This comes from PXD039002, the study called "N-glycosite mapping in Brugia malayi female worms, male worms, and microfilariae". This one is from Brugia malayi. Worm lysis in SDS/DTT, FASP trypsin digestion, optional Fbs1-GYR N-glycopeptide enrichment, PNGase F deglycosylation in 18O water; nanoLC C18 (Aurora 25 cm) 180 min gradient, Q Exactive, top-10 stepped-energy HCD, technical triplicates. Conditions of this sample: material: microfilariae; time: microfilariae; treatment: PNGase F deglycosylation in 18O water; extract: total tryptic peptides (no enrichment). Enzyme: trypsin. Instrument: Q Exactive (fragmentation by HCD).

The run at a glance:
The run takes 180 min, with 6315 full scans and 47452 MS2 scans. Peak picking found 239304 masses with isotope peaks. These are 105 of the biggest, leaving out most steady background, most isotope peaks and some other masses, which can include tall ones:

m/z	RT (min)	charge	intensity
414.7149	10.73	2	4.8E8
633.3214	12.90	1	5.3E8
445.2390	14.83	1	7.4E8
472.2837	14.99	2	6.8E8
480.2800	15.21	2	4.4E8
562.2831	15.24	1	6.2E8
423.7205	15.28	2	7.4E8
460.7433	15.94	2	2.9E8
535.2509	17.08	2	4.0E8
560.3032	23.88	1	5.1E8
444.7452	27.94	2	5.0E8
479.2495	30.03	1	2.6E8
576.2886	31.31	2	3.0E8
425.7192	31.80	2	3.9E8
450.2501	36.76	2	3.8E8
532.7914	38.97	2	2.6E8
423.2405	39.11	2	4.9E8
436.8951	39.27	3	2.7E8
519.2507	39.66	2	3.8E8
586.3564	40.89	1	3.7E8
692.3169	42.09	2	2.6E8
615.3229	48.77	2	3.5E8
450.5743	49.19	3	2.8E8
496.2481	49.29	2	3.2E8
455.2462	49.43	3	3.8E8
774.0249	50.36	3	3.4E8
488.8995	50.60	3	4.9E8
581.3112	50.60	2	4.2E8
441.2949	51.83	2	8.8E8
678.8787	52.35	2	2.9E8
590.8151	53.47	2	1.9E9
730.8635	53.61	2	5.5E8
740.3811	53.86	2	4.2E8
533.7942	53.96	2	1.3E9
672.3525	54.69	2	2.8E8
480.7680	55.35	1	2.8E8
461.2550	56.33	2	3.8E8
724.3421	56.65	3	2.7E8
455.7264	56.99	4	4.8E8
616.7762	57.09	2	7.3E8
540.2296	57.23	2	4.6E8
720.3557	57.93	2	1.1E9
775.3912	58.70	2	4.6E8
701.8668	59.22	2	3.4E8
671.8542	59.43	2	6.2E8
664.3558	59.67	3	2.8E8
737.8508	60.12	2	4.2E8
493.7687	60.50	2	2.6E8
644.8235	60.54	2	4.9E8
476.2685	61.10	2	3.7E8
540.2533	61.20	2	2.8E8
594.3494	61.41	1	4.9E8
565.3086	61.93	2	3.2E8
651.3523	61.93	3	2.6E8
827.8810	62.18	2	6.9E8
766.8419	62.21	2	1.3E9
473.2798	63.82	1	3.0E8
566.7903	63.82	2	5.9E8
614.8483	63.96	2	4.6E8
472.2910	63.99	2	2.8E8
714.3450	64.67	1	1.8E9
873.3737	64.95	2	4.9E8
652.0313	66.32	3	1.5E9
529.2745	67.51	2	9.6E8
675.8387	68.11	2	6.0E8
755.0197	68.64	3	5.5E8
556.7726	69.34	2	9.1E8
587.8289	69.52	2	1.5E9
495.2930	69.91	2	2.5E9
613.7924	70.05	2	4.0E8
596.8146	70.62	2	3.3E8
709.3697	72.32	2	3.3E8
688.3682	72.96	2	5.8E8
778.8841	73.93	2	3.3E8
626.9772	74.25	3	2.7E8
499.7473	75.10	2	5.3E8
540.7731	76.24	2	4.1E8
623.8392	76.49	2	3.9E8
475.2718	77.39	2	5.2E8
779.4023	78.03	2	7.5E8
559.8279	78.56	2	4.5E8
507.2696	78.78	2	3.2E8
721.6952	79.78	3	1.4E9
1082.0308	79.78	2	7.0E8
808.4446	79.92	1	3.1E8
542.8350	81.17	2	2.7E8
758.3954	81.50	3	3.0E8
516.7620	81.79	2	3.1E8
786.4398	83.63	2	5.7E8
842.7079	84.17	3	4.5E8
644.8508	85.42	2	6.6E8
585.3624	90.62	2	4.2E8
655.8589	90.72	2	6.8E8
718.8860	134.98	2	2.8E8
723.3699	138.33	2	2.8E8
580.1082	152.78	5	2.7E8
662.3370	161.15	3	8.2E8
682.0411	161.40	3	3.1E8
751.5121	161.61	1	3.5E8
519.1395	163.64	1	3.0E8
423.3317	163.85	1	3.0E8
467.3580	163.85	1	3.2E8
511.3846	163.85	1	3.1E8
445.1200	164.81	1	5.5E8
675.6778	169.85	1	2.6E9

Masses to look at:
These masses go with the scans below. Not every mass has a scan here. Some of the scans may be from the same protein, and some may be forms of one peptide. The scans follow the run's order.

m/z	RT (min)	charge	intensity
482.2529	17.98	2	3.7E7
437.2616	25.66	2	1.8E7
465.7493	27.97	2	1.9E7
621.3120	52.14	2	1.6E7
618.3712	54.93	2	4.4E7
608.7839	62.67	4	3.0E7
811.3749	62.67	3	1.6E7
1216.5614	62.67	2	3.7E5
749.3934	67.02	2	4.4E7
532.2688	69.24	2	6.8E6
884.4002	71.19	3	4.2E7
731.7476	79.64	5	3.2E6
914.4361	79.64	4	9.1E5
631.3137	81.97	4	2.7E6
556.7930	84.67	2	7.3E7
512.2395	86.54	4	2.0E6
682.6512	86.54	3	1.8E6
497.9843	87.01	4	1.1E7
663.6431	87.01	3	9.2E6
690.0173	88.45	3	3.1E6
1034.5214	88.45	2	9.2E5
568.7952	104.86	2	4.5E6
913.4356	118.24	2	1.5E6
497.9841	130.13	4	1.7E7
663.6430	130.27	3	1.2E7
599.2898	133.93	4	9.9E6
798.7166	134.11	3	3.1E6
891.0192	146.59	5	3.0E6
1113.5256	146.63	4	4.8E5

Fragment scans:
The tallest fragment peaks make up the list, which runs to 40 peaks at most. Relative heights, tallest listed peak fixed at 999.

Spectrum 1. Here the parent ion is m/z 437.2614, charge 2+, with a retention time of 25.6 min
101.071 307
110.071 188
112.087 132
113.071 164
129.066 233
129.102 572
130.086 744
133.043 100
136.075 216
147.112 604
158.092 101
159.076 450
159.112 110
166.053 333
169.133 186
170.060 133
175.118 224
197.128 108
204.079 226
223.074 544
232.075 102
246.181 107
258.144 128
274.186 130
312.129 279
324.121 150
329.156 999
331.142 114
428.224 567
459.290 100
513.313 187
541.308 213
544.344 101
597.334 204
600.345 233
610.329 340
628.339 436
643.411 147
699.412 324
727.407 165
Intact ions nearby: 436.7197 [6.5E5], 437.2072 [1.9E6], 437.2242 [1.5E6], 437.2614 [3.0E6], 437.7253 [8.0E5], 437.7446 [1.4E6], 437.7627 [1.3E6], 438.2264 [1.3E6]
Top hit: RGDVISVK
Confidence: 0.99
From: inorganic diphosphatase (bma-pyp-1, A0A0H5S079)
Peak labels:
101.071 307 none
110.071 188 none
112.087 132 immonium R-NH3
113.071 164 none
129.066 233 none
129.102 572 y1-H2O
130.086 744 y1-NH3
133.043 100 none
136.075 216 none
147.112 604 y1
158.092 101 none
159.076 450 none
159.112 110 none
166.053 333 none
169.133 186 none
170.060 133 none
175.118 224 none
197.128 108 none
204.079 226 none
223.074 544 none
232.075 102 none
246.181 107 y2
258.144 128 none
274.186 130 none
312.129 279 b3-NH3
324.121 150 none
329.156 999 b3
331.142 114 none
428.224 567 b4
459.290 100 none
513.313 187 a5
541.308 213 b5
544.344 101 none
597.334 204 none
600.345 233 a6
610.329 340 b6-H2O
628.339 436 b6
643.411 147 none
699.412 324 a7
727.407 165 b7

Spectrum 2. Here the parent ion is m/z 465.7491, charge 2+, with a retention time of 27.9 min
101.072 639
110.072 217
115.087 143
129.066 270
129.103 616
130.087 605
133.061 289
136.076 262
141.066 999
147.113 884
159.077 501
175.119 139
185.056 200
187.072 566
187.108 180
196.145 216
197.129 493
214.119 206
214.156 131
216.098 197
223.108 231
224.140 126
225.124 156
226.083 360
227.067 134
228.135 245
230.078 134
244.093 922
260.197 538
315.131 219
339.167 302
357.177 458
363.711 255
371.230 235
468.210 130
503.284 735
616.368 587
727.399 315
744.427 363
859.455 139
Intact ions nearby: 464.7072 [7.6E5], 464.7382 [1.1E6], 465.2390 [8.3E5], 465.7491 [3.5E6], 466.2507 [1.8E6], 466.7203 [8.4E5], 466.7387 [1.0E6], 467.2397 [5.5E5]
Top hit: ADQINEIK
Confidence: 0.99
From: inorganic diphosphatase (bma-pyp-1, A0A0H5S079)
Peak labels:
101.072 639 immonium Q
110.072 217 none
115.087 143 none
129.066 270 none
129.103 616 y1-H2O
130.087 605 y1-NH3
133.061 289 none
136.076 262 none
141.066 999 none
147.113 884 y1
159.077 501 a2
175.119 139 none
185.056 200 none
187.072 566 b2
187.108 180 none
196.145 216 none
197.129 493 none
214.119 206 none
214.156 131 none
216.098 197 int DQ-CO
223.108 231 none
224.140 126 none
225.124 156 none
226.083 360 none
227.067 134 none
228.135 245 int IN
230.078 134 none
244.093 922 int DQ
260.197 538 y2
315.131 219 b3
339.167 302 none
357.177 458 int DQI
363.711 255 y6-H2O^2+
371.230 235 y3-H2O
468.210 130 none
503.284 735 y4
616.368 587 y5
727.399 315 y6-NH3
744.427 363 y6
859.455 139 y7

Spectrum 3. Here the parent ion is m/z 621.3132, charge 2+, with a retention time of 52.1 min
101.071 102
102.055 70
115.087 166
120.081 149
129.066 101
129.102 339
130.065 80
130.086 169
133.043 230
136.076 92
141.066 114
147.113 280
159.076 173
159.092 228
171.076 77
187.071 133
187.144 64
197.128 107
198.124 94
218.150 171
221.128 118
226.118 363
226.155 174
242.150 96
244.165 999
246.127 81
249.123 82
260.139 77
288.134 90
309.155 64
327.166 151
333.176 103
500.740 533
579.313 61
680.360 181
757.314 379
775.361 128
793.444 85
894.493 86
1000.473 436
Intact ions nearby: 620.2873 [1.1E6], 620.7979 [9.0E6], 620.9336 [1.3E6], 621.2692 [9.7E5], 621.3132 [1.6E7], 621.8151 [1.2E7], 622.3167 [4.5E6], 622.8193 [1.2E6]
Top hit: GALPQTWEDPK
Confidence: 0.99
From: inorganic diphosphatase (bma-pyp-1, A0A0H5S079)
Peak labels:
101.071 102 a2
102.055 70 immonium E
115.087 166 none
120.081 149 none
129.066 101 b2
129.102 339 y1-H2O
130.065 80 none
130.086 169 y1-NH3
133.043 230 none
136.076 92 none
141.066 114 none
147.113 280 y1
159.076 173 none
159.092 228 immonium W
171.076 77 none
187.071 133 none
187.144 64 none
197.128 107 none
198.124 94 int PQ-CO
218.150 171 none
221.128 118 none
226.118 363 int PQ
226.155 174 y2-H2O
242.150 96 b3
244.165 999 y2
246.127 81 none
249.123 82 none
260.139 77 int TW-CO
288.134 90 int TW
309.155 64 int PQT-H2O
327.166 151 int PQT
333.176 103 none
500.740 533 y8^2+
579.313 61 none
680.360 181 none
757.314 379 int PQTWED
775.361 128 y6
793.444 85 none
894.493 86 none
1000.473 436 y8

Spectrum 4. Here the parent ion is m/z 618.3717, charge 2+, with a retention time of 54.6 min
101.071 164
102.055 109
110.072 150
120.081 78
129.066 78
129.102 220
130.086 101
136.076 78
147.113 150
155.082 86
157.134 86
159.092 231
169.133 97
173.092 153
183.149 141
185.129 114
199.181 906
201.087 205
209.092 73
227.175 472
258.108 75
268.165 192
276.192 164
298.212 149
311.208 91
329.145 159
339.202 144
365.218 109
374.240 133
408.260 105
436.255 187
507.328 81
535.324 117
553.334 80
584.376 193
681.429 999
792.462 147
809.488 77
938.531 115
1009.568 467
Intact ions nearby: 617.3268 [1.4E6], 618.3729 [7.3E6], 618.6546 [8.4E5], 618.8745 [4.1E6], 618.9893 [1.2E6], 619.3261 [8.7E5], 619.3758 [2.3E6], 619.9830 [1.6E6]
Top hit: IIAEQPPLGAVK
Confidence: 0.99
From: inorganic diphosphatase (bma-pyp-1, A0A0H5S079)
Peak labels:
101.071 164 immonium Q
102.055 109 immonium E
110.072 150 none
120.081 78 none
129.066 78 int GA
129.102 220 y1-H2O
130.086 101 y1-NH3
136.076 78 none
147.113 150 y1
155.082 86 none
157.134 86 int IA-CO
159.092 231 none
169.133 97 none
173.092 153 int AE-CO
183.149 141 none
185.129 114 int IA
199.181 906 a2
201.087 205 int AE
209.092 73 none
227.175 472 b2
258.108 75 int EQ
268.165 192 int PLG
276.192 164 none
298.212 149 b3
311.208 91 none
329.145 159 int AEQ
339.202 144 int PLGA
365.218 109 int PPLG
374.240 133 y4
408.260 105 none
436.255 187 int QPPL
507.328 81 none
535.324 117 int PPLGAV
553.334 80 none
584.376 193 y6
681.429 999 y7
792.462 147 y8-NH3
809.488 77 y8
938.531 115 y9
1009.568 467 y10

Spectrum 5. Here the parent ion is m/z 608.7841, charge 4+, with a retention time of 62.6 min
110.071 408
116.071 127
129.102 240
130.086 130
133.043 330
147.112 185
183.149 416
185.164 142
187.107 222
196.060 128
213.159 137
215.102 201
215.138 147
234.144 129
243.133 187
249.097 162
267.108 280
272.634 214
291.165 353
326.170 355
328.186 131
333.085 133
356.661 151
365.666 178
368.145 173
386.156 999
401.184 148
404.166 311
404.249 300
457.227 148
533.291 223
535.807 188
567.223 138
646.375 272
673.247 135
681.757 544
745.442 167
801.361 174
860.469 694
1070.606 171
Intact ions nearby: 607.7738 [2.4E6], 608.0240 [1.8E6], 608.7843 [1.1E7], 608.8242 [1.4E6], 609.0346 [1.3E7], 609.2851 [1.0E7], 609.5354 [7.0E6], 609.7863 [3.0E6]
Top hit: HEHPATGAC[Carbamidomethyl]GDNDPIDVIEIGSK
Confidence: 0.99
From: inorganic diphosphatase (bma-pyp-1, A0A0H5S079)
Peak labels:
110.071 408 immonium H
116.071 127 none
129.102 240 y1-H2O
130.086 130 y1-NH3
133.043 330 immonium C(cam)
147.112 185 y1
183.149 416 none
185.164 142 int VI-CO
187.107 222 int DV-CO
196.060 128 none
213.159 137 int VI
215.102 201 int DV
215.138 147 int IE-CO
234.144 129 y2
243.133 187 int IE
249.097 162 b2-H2O
267.108 280 b2
272.634 214 none
291.165 353 y3
326.170 355 int DPI
328.186 131 int IDV
333.085 133 int C[Carbamidomethyl]GD
356.661 151 b7-H2O^2+
365.666 178 b7^2+
368.145 173 none
386.156 999 b3-H2O
401.184 148 b8^2+
404.166 311 b3
404.249 300 y4
457.227 148 int DVIE
533.291 223 y5
535.807 188 y10^2+
567.223 138 b11^2+
646.375 272 y6
673.247 135 b13-NH3^2+
681.757 544 b13^2+
745.442 167 y7
801.361 174 b8
860.469 694 y8
1070.606 171 y10

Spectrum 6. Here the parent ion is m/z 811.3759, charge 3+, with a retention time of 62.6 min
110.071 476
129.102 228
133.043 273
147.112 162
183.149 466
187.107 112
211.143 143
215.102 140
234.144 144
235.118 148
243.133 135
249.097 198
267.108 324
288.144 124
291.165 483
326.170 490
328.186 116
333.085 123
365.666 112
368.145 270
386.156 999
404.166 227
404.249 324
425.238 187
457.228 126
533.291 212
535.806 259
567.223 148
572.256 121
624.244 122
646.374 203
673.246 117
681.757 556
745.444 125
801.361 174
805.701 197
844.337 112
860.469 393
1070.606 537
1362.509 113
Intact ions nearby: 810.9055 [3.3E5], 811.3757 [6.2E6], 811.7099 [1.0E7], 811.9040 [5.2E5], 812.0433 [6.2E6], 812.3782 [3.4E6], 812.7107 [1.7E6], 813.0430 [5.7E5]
The same neutral mass as scan 5, in a different charge state and at about the same time. Recurring here: that scan's y3, y4, y5, y6, y7, y8, y10 and y10^2+.
Top hit: HEHPATGAC[Carbamidomethyl]GDNDPIDVIEIGSK
Confidence: 0.99
From: inorganic diphosphatase (bma-pyp-1, A0A0H5S079)
Peak labels:
110.071 476 immonium H
129.102 228 y1-H2O
133.043 273 immonium C(cam)
147.112 162 y1
183.149 466 int PI-CO
187.107 112 int DV-CO
211.143 143 int PI
215.102 140 int DV
234.144 144 y2
235.118 148 int HP
243.133 135 int IE
249.097 198 b2-H2O
267.108 324 b2
288.144 124 none
291.165 483 y3
326.170 490 int DPI
328.186 116 int IDV
333.085 123 int C[Carbamidomethyl]GD
365.666 112 b7^2+
368.145 270 none
386.156 999 b3-H2O
404.166 227 b3
404.249 324 y4
425.238 187 int PIDV
457.228 126 int DVIE
533.291 212 y5
535.806 259 y10^2+
567.223 148 b11^2+
572.256 121 b5
624.244 122 b12^2+
646.374 203 y6
673.246 117 b13-NH3^2+
681.757 556 b13^2+
745.444 125 y7
801.361 174 b8
805.701 197 parent-NH3^3+
844.337 112 b16^2+
860.469 393 y8
1070.606 537 y10
1362.509 113 b13

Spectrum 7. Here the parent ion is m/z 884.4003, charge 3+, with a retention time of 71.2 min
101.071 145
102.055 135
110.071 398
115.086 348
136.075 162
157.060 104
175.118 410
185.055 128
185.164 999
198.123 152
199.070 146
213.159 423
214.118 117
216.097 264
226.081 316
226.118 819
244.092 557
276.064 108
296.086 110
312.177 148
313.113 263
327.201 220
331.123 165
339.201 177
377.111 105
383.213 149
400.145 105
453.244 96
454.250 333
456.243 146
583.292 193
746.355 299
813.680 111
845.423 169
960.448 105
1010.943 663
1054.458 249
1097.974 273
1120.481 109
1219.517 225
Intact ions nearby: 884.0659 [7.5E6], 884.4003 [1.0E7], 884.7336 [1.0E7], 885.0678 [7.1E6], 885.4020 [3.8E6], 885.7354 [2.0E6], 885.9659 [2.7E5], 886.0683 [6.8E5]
Top hit: LVNESSPQLNSEMTC[Carbamidomethyl]DVYEAAHR with an M+1 precursor
Confidence: 0.99
From: inorganic diphosphatase (bma-pyp-1, A0A0H5S079)
Peak labels:
101.071 145 immonium Q
102.055 135 immonium E
110.071 398 immonium H
115.086 348 none
136.075 162 immonium Y
157.060 104 none
175.118 410 y1
185.055 128 none
185.164 999 a2
198.123 152 int PQ-CO
199.070 146 none
213.159 423 b2
214.118 117 int VN
216.097 264 int NE-CO
226.081 316 int NE-H2O
226.118 819 int PQ
244.092 557 int NE
276.064 108 int C[Carbamidomethyl]D
296.086 110 none
312.177 148 y2
313.113 263 int NES-H2O
327.201 220 b3
331.123 165 int NES
339.201 177 int PQL
377.111 105 int TC[Carbamidomethyl]D
383.213 149 y3
400.145 105 none
453.244 96 int PQLN
454.250 333 y4
456.243 146 b4
583.292 193 y5
746.355 299 y6
813.680 111 none
845.423 169 y7
960.448 105 y8
1010.943 663 y17^2+
1054.458 249 y18^2+
1097.974 273 y19^2+
1120.481 109 y9
1219.517 225 y21^2+

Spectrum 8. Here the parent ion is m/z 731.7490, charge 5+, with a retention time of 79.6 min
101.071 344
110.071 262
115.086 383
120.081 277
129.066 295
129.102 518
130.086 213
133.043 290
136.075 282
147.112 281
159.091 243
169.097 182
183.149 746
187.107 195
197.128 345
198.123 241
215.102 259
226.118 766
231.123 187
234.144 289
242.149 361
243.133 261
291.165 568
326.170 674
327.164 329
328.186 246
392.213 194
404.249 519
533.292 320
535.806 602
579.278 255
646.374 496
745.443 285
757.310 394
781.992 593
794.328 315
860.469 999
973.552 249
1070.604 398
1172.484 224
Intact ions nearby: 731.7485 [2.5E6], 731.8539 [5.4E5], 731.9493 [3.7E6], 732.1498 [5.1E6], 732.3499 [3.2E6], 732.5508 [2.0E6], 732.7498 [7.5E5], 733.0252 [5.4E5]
Relative to scan 5, this peptide measures about 1222.60 Da heavier. Recurring here: scan 5's y3, y4, y5, y6, y7, y8, y10 and y10^2+.
Top hit: GALPQTWEDPKHEHPATGAC[Carbamidomethyl]GDNDPIDVIEIGSK
Confidence: 0.90
From: inorganic diphosphatase (bma-pyp-1, A0A0H5S079)
Peak labels:
101.071 344 a2
110.071 262 immonium H
115.086 383 none
120.081 277 none
129.066 295 b2
129.102 518 y1-H2O
130.086 213 y1-NH3
133.043 290 immonium C(cam)
136.075 282 none
147.112 281 y1
159.091 243 immonium W
169.097 182 int PA
183.149 746 none
187.107 195 int DV-CO
197.128 345 none
198.123 241 int PQ-CO
215.102 259 int DV
226.118 766 int PQ
231.123 187 none
234.144 289 y2
242.149 361 b3
243.133 261 int IE
291.165 568 y3
326.170 674 int DPI
327.164 329 int PQT
328.186 246 int IDV
392.213 194 none
404.249 519 y4
533.292 320 y5
535.806 602 y10^2+
579.278 255 none
646.374 496 y6
745.443 285 y7
757.310 394 int PQTWED
781.992 593 none
794.328 315 none
860.469 999 y8
973.552 249 y9
1070.604 398 y10
1172.484 224 none

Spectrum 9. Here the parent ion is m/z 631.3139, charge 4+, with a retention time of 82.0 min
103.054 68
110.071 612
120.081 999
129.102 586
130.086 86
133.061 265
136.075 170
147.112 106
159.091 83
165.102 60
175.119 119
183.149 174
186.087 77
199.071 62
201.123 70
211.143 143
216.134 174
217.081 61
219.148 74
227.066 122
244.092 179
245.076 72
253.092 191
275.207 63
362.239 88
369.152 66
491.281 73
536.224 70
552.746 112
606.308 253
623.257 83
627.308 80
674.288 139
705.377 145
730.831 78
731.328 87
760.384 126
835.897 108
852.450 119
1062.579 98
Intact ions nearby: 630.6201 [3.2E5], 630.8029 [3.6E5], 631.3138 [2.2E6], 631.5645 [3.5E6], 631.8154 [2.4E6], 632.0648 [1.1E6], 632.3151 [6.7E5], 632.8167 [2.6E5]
Top hit: DQSGSHISPWHDIPLFVDESKK
Confidence: 0.90
From: inorganic diphosphatase (bma-pyp-1, A0A0H5S079)
Peak labels:
103.054 68 none
110.071 612 immonium H
120.081 999 immonium F
129.102 586 y1-H2O
130.086 86 y1-NH3
133.061 265 none
136.075 170 none
147.112 106 y1
159.091 83 immonium W
165.102 60 none
175.119 119 none
183.149 174 int IP-CO
186.087 77 none
199.071 62 int ES-H2O
201.123 70 int IS
211.143 143 int IP
216.134 174 int SK
217.081 61 int ES
219.148 74 none
227.066 122 b2-NH3
244.092 179 b2
245.076 72 int DE
253.092 191 int HD
275.207 63 y2
362.239 88 y3
369.152 66 int SGSH
491.281 73 y4
536.224 70 int PWHD
552.746 112 none
606.308 253 y5
623.257 83 none
627.308 80 none
674.288 139 b12^2+
705.377 145 y6
730.831 78 b13^2+
731.328 87 b13^2+ M+1
760.384 126 y20^3+
835.897 108 b15^2+
852.450 119 y7
1062.579 98 y9

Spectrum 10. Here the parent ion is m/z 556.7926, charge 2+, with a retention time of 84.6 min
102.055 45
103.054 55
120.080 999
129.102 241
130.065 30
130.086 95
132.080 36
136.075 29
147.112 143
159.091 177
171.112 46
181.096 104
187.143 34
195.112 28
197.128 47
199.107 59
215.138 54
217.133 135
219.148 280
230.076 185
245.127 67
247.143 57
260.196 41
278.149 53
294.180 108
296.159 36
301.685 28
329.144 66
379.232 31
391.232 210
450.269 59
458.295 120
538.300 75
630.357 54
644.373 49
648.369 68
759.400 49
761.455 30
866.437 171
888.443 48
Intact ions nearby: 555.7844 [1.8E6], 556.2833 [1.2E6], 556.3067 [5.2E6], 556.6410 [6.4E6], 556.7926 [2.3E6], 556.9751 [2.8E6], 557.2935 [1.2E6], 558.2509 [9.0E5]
Top hit: FVDNVFPFK
Confidence: 0.99
From: inorganic diphosphatase (bma-pyp-1, A0A0H5S079)
Peak labels:
102.055 45 none
103.054 55 none
120.080 999 immonium F
129.102 241 y1-H2O
130.065 30 none
130.086 95 y1-NH3
132.080 36 none
136.075 29 none
147.112 143 y1
159.091 177 none
171.112 46 none
181.096 104 none
187.143 34 none
195.112 28 none
197.128 47 none
199.107 59 none
215.138 54 none
217.133 135 int FP-CO
219.148 280 a2
230.076 185 int DN
245.127 67 int FP
247.143 57 b2
260.196 41 none
278.149 53 none
294.180 108 y2
296.159 36 none
301.685 28 none
329.144 66 int VDN
379.232 31 none
391.232 210 y3
450.269 59 none
458.295 120 none
538.300 75 y4
630.357 54 none
644.373 49 none
648.369 68 none
759.400 49 none
761.455 30 none
866.437 171 y7
888.443 48 none
Likely interfering peptide: ELKPPTLEDWPTIK, 3+, precursor 556.31. Ions: y2 260.196, y4 458.295, y5 644.373, y6 759.400, y7 888.443

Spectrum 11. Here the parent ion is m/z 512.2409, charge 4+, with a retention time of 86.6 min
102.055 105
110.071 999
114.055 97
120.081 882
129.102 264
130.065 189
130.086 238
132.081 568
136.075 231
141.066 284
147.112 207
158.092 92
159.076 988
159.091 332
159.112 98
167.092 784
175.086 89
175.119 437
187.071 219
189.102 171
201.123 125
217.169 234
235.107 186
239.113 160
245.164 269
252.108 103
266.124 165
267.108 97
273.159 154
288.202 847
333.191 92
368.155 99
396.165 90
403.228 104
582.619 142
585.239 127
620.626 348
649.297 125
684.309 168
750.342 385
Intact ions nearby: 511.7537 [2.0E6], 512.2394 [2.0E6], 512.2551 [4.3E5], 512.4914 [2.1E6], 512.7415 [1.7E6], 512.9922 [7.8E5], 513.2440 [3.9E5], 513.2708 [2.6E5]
Top hit: DADFAH[Carbamidomethyl]GVISETHEFWK
Confidence: 0.15
Close rivals: DADFAHGVISETH[Carbamidomethyl]EFWK, probability 0.15; anything else, probability 0.70
The site of the modification is ambiguous.
From: inorganic diphosphatase (bma-pyp-1, A0A0H5S079), if the peptide is right
Peak labels under the best match:
102.055 105 immonium E
110.071 999 immonium H
114.055 97 none
120.081 882 immonium F
129.102 264 y1-H2O
130.065 189 none
130.086 238 y1-NH3
132.081 568 none
136.075 231 none
141.066 284 none
147.112 207 y1
158.092 92 none
159.076 988 a2
159.091 332 immonium W
159.112 98 none
167.092 784 none
175.086 89 none
175.119 437 none
187.071 219 b2
189.102 171 none
201.123 125 none
217.169 234 none
235.107 186 none
239.113 160 none
245.164 269 none
252.108 103 none
266.124 165 none
267.108 97 none
273.159 154 none
288.202 847 none
333.191 92 y2
368.155 99 int ETH
396.165 90 none
403.228 104 none
582.619 142 none
585.239 127 none
620.626 348 y15^3+
649.297 125 none
684.309 168 none
750.342 385 none

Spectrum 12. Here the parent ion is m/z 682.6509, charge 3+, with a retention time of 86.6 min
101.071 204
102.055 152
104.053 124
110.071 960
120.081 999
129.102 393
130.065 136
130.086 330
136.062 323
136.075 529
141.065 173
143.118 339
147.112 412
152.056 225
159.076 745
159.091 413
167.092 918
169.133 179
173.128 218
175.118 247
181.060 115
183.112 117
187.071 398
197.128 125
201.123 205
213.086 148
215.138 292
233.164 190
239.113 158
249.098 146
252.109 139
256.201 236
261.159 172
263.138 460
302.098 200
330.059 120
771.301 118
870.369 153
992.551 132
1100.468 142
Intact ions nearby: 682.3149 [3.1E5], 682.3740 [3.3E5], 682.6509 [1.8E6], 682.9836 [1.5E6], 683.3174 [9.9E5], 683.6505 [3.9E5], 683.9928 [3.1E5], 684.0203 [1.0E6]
Top hit: DADFAH[Carbamidomethyl]GVISETHEFWK
Confidence: 0.35
Close rivals: anything else, probability 0.65
From: inorganic diphosphatase (bma-pyp-1, A0A0H5S079), if the peptide is right
Peak labels:
101.071 204 none
102.055 152 immonium E
104.053 124 none
110.071 960 immonium H
120.081 999 immonium F
129.102 393 y1-H2O
130.065 136 none
130.086 330 y1-NH3
136.062 323 none
136.075 529 none
141.065 173 none
143.118 339 none
147.112 412 y1
152.056 225 none
159.076 745 a2
159.091 413 immonium W
167.092 918 none
169.133 179 none
173.128 218 int IS-CO
175.118 247 none
181.060 115 none
183.112 117 int IS-H2O
187.071 398 b2
197.128 125 none
201.123 205 int IS
213.086 148 none
215.138 292 none
233.164 190 none
239.113 158 int TH
249.098 146 none
252.109 139 int H[Carbamidomethyl]G
256.201 236 none
261.159 172 none
263.138 460 none
302.098 200 b3
330.059 120 none
771.301 118 b7
870.369 153 b8
992.551 132 none
1100.468 142 none

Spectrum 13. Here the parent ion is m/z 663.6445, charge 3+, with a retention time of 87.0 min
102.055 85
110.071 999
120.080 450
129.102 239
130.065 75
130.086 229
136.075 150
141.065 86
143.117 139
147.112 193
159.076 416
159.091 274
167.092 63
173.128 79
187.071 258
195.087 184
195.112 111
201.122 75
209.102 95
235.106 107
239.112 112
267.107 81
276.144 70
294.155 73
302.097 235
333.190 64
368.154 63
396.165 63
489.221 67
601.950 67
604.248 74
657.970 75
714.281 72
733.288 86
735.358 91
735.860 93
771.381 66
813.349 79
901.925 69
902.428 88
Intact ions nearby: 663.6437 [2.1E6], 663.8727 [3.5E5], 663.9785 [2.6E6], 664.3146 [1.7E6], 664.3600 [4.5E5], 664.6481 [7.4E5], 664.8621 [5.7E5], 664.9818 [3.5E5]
Top hit: DADFAHGVISETHEFWK
Confidence: 0.90
From: inorganic diphosphatase (bma-pyp-1, A0A0H5S079)
Peak labels:
102.055 85 immonium E
110.071 999 immonium H
120.080 450 immonium F
129.102 239 y1-H2O
130.065 75 none
130.086 229 y1-NH3
136.075 150 none
141.065 86 none
143.117 139 none
147.112 193 y1
159.076 416 a2
159.091 274 immonium W
167.092 63 int HG-CO
173.128 79 int IS-CO
187.071 258 b2
195.087 184 int HG
195.112 111 none
201.122 75 int IS
209.102 95 int AH
235.106 107 none
239.112 112 int TH
267.107 81 int HE
276.144 70 none
294.155 73 int HGV
302.097 235 b3
333.190 64 y2
368.154 63 int ETH
396.165 63 none
489.221 67 none
601.950 67 none
604.248 74 none
657.970 75 parent-NH3^3+
714.281 72 b7
733.288 86 none
735.358 91 y12^2+
735.860 93 y12^2+ M+1
771.381 66 none
813.349 79 b8
901.925 69 y15^2+
902.428 88 y15^2+ M+1

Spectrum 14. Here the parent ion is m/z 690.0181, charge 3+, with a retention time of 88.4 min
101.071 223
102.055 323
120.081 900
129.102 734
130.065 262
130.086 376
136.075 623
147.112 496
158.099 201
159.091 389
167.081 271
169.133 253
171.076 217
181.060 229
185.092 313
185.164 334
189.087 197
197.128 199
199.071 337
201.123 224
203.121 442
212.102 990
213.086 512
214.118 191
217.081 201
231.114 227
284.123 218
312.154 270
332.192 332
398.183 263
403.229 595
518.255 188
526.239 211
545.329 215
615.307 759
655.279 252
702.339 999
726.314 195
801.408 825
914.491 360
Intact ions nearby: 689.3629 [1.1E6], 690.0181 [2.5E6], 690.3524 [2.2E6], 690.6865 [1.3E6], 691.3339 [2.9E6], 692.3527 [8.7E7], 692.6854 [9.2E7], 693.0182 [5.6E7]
Top hit: ESIPNWQEAVIVSPDAGGAK
Confidence: 0.90
From: ribose-phosphate diphosphokinase (Bm13849, A0A0H5S3L9)
Peak labels:
101.071 223 immonium Q
102.055 323 a1
120.081 900 none
129.102 734 y1-H2O
130.065 262 none
130.086 376 y1-NH3
136.075 623 none
147.112 496 y1
158.099 201 none
159.091 389 immonium W
167.081 271 int SP-H2O
169.133 253 none
171.076 217 none
181.060 229 none
185.092 313 int SP
185.164 334 none
189.087 197 a2
197.128 199 none
199.071 337 b2-H2O
201.123 224 y2-NH3
203.121 442 none
212.102 990 int PN
213.086 512 int PD
214.118 191 none
217.081 201 b2
231.114 227 none
284.123 218 int PDA
312.154 270 b3-H2O
332.192 332 y4
398.183 263 int PNW
403.229 595 y5
518.255 188 y6
526.239 211 int PNWQ
545.329 215 none
615.307 759 y7
655.279 252 int PNWQE
702.339 999 y8
726.314 195 int PNWQEA
801.408 825 y9
914.491 360 y10

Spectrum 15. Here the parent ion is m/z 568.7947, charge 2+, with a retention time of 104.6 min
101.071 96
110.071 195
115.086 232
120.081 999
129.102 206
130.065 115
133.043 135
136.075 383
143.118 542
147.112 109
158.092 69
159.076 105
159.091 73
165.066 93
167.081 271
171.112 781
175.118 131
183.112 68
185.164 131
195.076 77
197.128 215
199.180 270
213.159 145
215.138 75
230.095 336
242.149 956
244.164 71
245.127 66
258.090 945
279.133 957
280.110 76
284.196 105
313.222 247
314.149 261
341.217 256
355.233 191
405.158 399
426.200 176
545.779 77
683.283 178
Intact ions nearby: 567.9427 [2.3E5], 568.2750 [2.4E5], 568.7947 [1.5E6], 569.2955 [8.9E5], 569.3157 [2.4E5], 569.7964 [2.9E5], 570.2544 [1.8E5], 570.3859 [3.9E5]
Top hit: VAAVIPC[Carbamidomethyl]FPY
Confidence: 0.99
From: ribose-phosphate diphosphokinase (Bm13849, A0A0H5S3L9)
Peak labels:
101.071 96 none
110.071 195 none
115.086 232 none
120.081 999 immonium F
129.102 206 none
130.065 115 none
133.043 135 immonium C(cam)
136.075 383 immonium Y
143.118 542 a2
147.112 109 none
158.092 69 none
159.076 105 none
159.091 73 none
165.066 93 none
167.081 271 none
171.112 781 b2
175.118 131 none
183.112 68 none
185.164 131 int VI-CO
195.076 77 none
197.128 215 none
199.180 270 none
213.159 145 int VI
215.138 75 none
230.095 336 int PC[Carbamidomethyl]-CO
242.149 956 b3
244.164 71 none
245.127 66 int FP
258.090 945 int PC[Carbamidomethyl]
279.133 957 y2
280.110 76 none
284.196 105 int AVI
313.222 247 a4
314.149 261 none
341.217 256 b4
355.233 191 int AAVI
405.158 399 int PC[Carbamidomethyl]F
426.200 176 y3
545.779 77 none
683.283 178 y5

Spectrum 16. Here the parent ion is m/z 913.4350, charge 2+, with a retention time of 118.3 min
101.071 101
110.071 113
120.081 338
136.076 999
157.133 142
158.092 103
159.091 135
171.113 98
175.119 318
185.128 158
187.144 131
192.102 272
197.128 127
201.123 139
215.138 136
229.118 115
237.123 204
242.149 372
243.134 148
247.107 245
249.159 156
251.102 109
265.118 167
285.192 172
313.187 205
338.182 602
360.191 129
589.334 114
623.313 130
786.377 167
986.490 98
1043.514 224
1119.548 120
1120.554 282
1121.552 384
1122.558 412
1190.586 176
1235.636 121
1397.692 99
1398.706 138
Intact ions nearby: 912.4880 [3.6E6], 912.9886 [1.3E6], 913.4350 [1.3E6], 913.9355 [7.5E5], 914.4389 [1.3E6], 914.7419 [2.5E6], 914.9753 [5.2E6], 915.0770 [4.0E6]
Top hit: YTIEEFGSLYGLDYR
Confidence: 0.99
From: inorganic diphosphatase (bma-pyp-1, A0A0H5S079)
Peak labels:
101.071 101 none
110.071 113 none
120.081 338 immonium F
136.076 999 immonium Y
157.133 142 none
158.092 103 y1-NH3
159.091 135 none
171.113 98 int GL
175.119 318 y1
185.128 158 none
187.144 131 int TI-CO
192.102 272 none
197.128 127 int TI-H2O
201.123 139 int SL
215.138 136 int TI
229.118 115 int LD
237.123 204 a2
242.149 372 none
243.134 148 int IE
247.107 245 b2-H2O
249.159 156 none
251.102 109 none
265.118 167 b2
285.192 172 none
313.187 205 none
338.182 602 y2
360.191 129 b3-H2O
589.334 114 none
623.313 130 y5
786.377 167 y6
986.490 98 y8
1043.514 224 y9
1119.548 120 none
1120.554 282 none
1121.552 384 none
1122.558 412 none
1190.586 176 y10
1235.636 121 none
1397.692 99 none
1398.706 138 none

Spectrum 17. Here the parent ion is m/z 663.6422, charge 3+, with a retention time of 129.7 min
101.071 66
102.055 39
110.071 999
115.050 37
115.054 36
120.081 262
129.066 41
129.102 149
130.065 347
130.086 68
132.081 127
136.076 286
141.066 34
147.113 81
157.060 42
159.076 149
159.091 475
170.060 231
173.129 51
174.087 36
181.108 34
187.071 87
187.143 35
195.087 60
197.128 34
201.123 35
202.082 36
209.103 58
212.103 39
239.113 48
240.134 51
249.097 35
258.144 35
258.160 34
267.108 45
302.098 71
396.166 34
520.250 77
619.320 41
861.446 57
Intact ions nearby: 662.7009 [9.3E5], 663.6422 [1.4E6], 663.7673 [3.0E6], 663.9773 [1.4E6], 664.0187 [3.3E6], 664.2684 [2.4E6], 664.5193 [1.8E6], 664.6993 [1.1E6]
Same precursor as scan 13, but 43 min later. Shared peaks include scan 13's b2, b3 and y1.
Top hit: DADFAHGVISETHEFWK
Confidence: 0.60
Close rivals: anything else, probability 0.40
From: inorganic diphosphatase (bma-pyp-1, A0A0H5S079), if the peptide is right
Peak labels:
101.071 66 none
102.055 39 immonium E
110.071 999 immonium H
115.050 37 none
115.054 36 none
120.081 262 immonium F
129.066 41 none
129.102 149 y1-H2O
130.065 347 none
130.086 68 y1-NH3
132.081 127 none
136.076 286 none
141.066 34 none
147.113 81 y1
157.060 42 none
159.076 149 a2
159.091 475 immonium W
170.060 231 none
173.129 51 int IS-CO
174.087 36 none
181.108 34 int AH-CO
187.071 87 b2
187.143 35 none
195.087 60 int HG
197.128 34 none
201.123 35 int IS
202.082 36 none
209.103 58 int AH
212.103 39 none
239.113 48 int TH
240.134 51 none
249.097 35 int HE-H2O
258.144 35 none
258.160 34 none
267.108 45 int HE
302.098 71 b3
396.166 34 none
520.250 77 none
619.320 41 none
861.446 57 none

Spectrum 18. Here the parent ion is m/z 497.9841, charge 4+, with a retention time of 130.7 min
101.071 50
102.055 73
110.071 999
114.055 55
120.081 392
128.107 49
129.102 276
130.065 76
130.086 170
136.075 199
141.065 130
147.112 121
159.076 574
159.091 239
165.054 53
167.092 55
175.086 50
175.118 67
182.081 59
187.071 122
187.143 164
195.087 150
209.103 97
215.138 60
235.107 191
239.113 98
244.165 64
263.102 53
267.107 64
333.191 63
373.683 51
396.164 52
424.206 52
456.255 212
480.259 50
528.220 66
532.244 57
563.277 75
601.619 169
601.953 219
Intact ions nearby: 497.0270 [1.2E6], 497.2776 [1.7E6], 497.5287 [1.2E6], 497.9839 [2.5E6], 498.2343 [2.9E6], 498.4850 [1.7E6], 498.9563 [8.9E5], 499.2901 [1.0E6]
The same neutral mass as scan 13, at another charge, but 44 min later. Shared peaks include scan 13's b2, y1 and y2.
Top hit: DADFAHGVISETHEFWK
Confidence: 0.99
From: inorganic diphosphatase (bma-pyp-1, A0A0H5S079)
Peak labels:
101.071 50 none
102.055 73 immonium E
110.071 999 immonium H
114.055 55 none
120.081 392 immonium F
128.107 49 none
129.102 276 y1-H2O
130.065 76 none
130.086 170 y1-NH3
136.075 199 none
141.065 130 none
147.112 121 y1
159.076 574 a2
159.091 239 immonium W
165.054 53 none
167.092 55 int HG-CO
175.086 50 none
175.118 67 none
182.081 59 none
187.071 122 b2
187.143 164 none
195.087 150 int HG
209.103 97 int AH
215.138 60 none
235.107 191 int DF-CO
239.113 98 int TH
244.165 64 none
263.102 53 int DF
267.107 64 int HE
333.191 63 y2
373.683 51 y5^2+
396.164 52 none
424.206 52 y6^2+
456.255 212 none
480.259 50 y3
528.220 66 none
532.244 57 y8^2+
563.277 75 y14^3+
601.619 169 y15^3+
601.953 219 y15^3+ M+1

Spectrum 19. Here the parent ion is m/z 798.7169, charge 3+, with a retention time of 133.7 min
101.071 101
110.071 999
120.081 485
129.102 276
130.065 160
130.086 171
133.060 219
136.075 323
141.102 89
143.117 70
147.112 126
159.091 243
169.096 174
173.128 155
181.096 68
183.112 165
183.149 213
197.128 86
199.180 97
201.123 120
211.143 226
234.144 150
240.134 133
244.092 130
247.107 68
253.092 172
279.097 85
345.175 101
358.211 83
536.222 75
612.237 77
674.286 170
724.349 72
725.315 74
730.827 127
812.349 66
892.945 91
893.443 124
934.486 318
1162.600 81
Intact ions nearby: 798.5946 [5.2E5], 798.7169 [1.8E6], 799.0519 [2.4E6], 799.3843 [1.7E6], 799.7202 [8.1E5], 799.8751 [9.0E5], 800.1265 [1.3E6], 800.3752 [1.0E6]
Compared with scan 9, the neutral mass is about 128.10 Da lighter. Recurring here: scan 9's b2, b12^2+, b13^2+ and y1. Shifted by that mass: that scan's y3 to 234.144 (y2 here), y7 to 724.349 (y6 here), y9 to 934.486 (y8 here).
Top hit: DQSGSHISPWHDIPLFVDESK
Confidence: 0.99
From: inorganic diphosphatase (bma-pyp-1, A0A0H5S079)
Peak labels:
101.071 101 immonium Q
110.071 999 immonium H
120.081 485 immonium F
129.102 276 y1-H2O
130.065 160 none
130.086 171 y1-NH3
133.060 219 none
136.075 323 none
141.102 89 none
143.117 70 none
147.112 126 y1
159.091 243 immonium W
169.096 174 none
173.128 155 int IS-CO
181.096 68 none
183.112 165 int IS-H2O
183.149 213 int IP-CO
197.128 86 none
199.180 97 none
201.123 120 int IS
211.143 226 int IP
234.144 150 y2
240.134 133 none
244.092 130 b2
247.107 68 none
253.092 172 int HD
279.097 85 none
345.175 101 y3-H2O
358.211 83 int PLF
536.222 75 int PWHD
612.237 77 b6
674.286 170 b12^2+
724.349 72 y6
725.315 74 b7
730.827 127 b13^2+
812.349 66 b8
892.945 91 none
893.443 124 none
934.486 318 y8
1162.600 81 y10

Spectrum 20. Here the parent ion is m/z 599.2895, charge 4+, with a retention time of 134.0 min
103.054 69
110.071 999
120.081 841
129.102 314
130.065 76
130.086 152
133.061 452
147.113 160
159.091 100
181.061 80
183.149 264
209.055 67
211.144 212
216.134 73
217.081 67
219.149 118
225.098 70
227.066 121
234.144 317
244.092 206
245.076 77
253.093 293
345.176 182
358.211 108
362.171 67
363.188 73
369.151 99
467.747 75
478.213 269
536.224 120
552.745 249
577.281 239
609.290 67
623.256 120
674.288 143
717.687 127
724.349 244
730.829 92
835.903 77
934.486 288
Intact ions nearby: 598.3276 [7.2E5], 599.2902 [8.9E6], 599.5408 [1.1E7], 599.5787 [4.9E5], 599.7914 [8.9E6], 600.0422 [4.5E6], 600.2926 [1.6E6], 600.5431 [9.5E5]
The same neutral mass as scan 19, in a different charge state and at about the same time. The peaks in common include scan 19's b2, b12^2+, b13^2+, y1, y2, y6 and y8.
Top hit: DQSGSHISPWHDIPLFVDESK
Confidence: 0.90
From: inorganic diphosphatase (bma-pyp-1, A0A0H5S079)
Peak labels:
103.054 69 none
110.071 999 immonium H
120.081 841 immonium F
129.102 314 y1-H2O
130.065 76 none
130.086 152 y1-NH3
133.061 452 none
147.113 160 y1
159.091 100 immonium W
181.061 80 none
183.149 264 int IP-CO
209.055 67 none
211.144 212 int IP
216.134 73 y2-H2O
217.081 67 int ES
219.149 118 none
225.098 70 int SH
227.066 121 b2-NH3
234.144 317 y2
244.092 206 b2
245.076 77 int DE
253.093 293 int HD
345.176 182 y3-H2O
358.211 108 int PLF
362.171 67 int FVD
363.188 73 y3
369.151 99 int SGSH
467.747 75 y8^2+
478.213 269 y4
536.224 120 int PWHD
552.745 249 none
577.281 239 y5
609.290 67 none
623.256 120 none
674.288 143 b12^2+
717.687 127 y19^3+
724.349 244 y6
730.829 92 b13^2+
835.903 77 b15^2+
934.486 288 y8

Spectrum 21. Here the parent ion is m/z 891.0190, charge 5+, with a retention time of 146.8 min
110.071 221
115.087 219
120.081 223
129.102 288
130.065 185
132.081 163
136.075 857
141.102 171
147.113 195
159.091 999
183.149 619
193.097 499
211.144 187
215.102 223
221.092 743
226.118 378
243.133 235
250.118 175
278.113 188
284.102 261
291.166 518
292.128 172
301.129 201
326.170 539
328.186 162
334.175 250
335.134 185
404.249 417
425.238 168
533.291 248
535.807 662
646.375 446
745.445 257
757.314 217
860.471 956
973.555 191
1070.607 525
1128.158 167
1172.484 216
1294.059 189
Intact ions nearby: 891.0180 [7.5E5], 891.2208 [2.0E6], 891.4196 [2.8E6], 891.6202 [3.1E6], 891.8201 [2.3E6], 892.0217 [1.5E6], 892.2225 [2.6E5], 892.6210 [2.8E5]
Relative to scan 8, this peptide measures about 796.35 Da heavier. Shared peaks include that scan's y4, y5, y6, y7, y8, y9, y10 and y10^2+.
Top hit: GYIWNYGALPQTWEDPKHEHPATGAC[Carbamidomethyl]GDNDPIDVIEIGSK
Confidence: 0.90
From: inorganic diphosphatase (bma-pyp-1, A0A0H5S079)
Peak labels:
110.071 221 immonium H
115.087 219 none
120.081 223 none
129.102 288 y1-H2O
130.065 185 none
132.081 163 none
136.075 857 immonium Y
141.102 171 none
147.113 195 y1
159.091 999 immonium W
183.149 619 int LP-CO
193.097 499 a2
211.144 187 int LP
215.102 223 int DV
221.092 743 b2
226.118 378 int PQ
243.133 235 int IE
250.118 175 int NY-CO
278.113 188 int NY
284.102 261 none
291.166 518 y3
292.128 172 int YGA
301.129 201 int WN
326.170 539 int DPI
328.186 162 int IDV
334.175 250 b3
335.134 185 int NYG
404.249 417 y4
425.238 168 int PIDV
533.291 248 y5
535.807 662 y10^2+
646.375 446 y6
745.445 257 y7
757.314 217 int PQTWED
860.471 956 y8
973.555 191 y9
1070.607 525 y10
1128.158 167 none
1172.484 216 none
1294.059 189 none

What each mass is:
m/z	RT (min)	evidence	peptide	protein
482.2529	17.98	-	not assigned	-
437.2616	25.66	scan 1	RGDVISVK	bma-pyp-1
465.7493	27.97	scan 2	ADQINEIK	bma-pyp-1
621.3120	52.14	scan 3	GALPQTWEDPK	bma-pyp-1
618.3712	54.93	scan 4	IIAEQPPLGAVK	bma-pyp-1
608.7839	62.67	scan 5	HEHPATGAC[Carbamidomethyl]GDNDPIDVIEIGSK	bma-pyp-1
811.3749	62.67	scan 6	HEHPATGAC[Carbamidomethyl]GDNDPIDVIEIGSK	bma-pyp-1
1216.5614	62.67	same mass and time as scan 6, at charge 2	HEHPATGAC[Carbamidomethyl]GDNDPIDVIEIGSK	bma-pyp-1
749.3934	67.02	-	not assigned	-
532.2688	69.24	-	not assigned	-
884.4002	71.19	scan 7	LVNESSPQLNSEMTC[Carbamidomethyl]DVYEAAHR with an M+1 precursor	bma-pyp-1
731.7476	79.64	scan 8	GALPQTWEDPKHEHPATGAC[Carbamidomethyl]GDNDPIDVIEIGSK	bma-pyp-1
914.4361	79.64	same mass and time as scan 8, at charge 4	GALPQTWEDPKHEHPATGAC[Carbamidomethyl]GDNDPIDVIEIGSK	bma-pyp-1
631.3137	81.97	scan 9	DQSGSHISPWHDIPLFVDESKK	bma-pyp-1
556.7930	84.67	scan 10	FVDNVFPFK	bma-pyp-1
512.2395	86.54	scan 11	DADFAH[Carbamidomethyl]GVISETHEFWK (only a guess)	bma-pyp-1, if the peptide is right
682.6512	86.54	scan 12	DADFAH[Carbamidomethyl]GVISETHEFWK (only a guess)	bma-pyp-1, if the peptide is right
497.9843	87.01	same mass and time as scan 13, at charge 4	DADFAHGVISETHEFWK	bma-pyp-1
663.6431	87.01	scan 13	DADFAHGVISETHEFWK	bma-pyp-1
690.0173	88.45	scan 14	ESIPNWQEAVIVSPDAGGAK	ribose-phosphate diphosphokinase (A0A0H5S3L9)
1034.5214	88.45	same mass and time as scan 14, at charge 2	ESIPNWQEAVIVSPDAGGAK	ribose-phosphate diphosphokinase (A0A0H5S3L9)
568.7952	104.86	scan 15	VAAVIPC[Carbamidomethyl]FPY	ribose-phosphate diphosphokinase (A0A0H5S3L9)
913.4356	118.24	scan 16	YTIEEFGSLYGLDYR	bma-pyp-1
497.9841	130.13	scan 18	DADFAHGVISETHEFWK	bma-pyp-1
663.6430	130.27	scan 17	DADFAHGVISETHEFWK (uncertain)	bma-pyp-1, if the peptide is right
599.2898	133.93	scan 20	DQSGSHISPWHDIPLFVDESK	bma-pyp-1
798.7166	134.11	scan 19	DQSGSHISPWHDIPLFVDESK	bma-pyp-1
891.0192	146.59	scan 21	GYIWNYGALPQTWEDPKHEHPATGAC[Carbamidomethyl]GDNDPIDVIEIGSK	bma-pyp-1
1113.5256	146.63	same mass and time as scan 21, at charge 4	GYIWNYGALPQTWEDPKHEHPATGAC[Carbamidomethyl]GDNDPIDVIEIGSK	bma-pyp-1

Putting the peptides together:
- Scans 1, 2, 3, 4, 5, 6, 7, 8, 9, 10, 13, 16, 18, 19, 20 and 21: 13 peptides of inorganic diphosphatase (bma-pyp-1, A0A0H5S079). These scans cover residues 59-73, 78-99, 137-185, 189-196, 223-230, 269-285, 287-309 and 318-329 of its 343 residues. Scans 11, 12 and 17 may belong here too.
- Scans 14 and 15: 2 peptides of ribose-phosphate diphosphokinase (Bm13849, A0A0H5S3L9). These scans cover residues 115-124 and 187-206 of its 348 residues.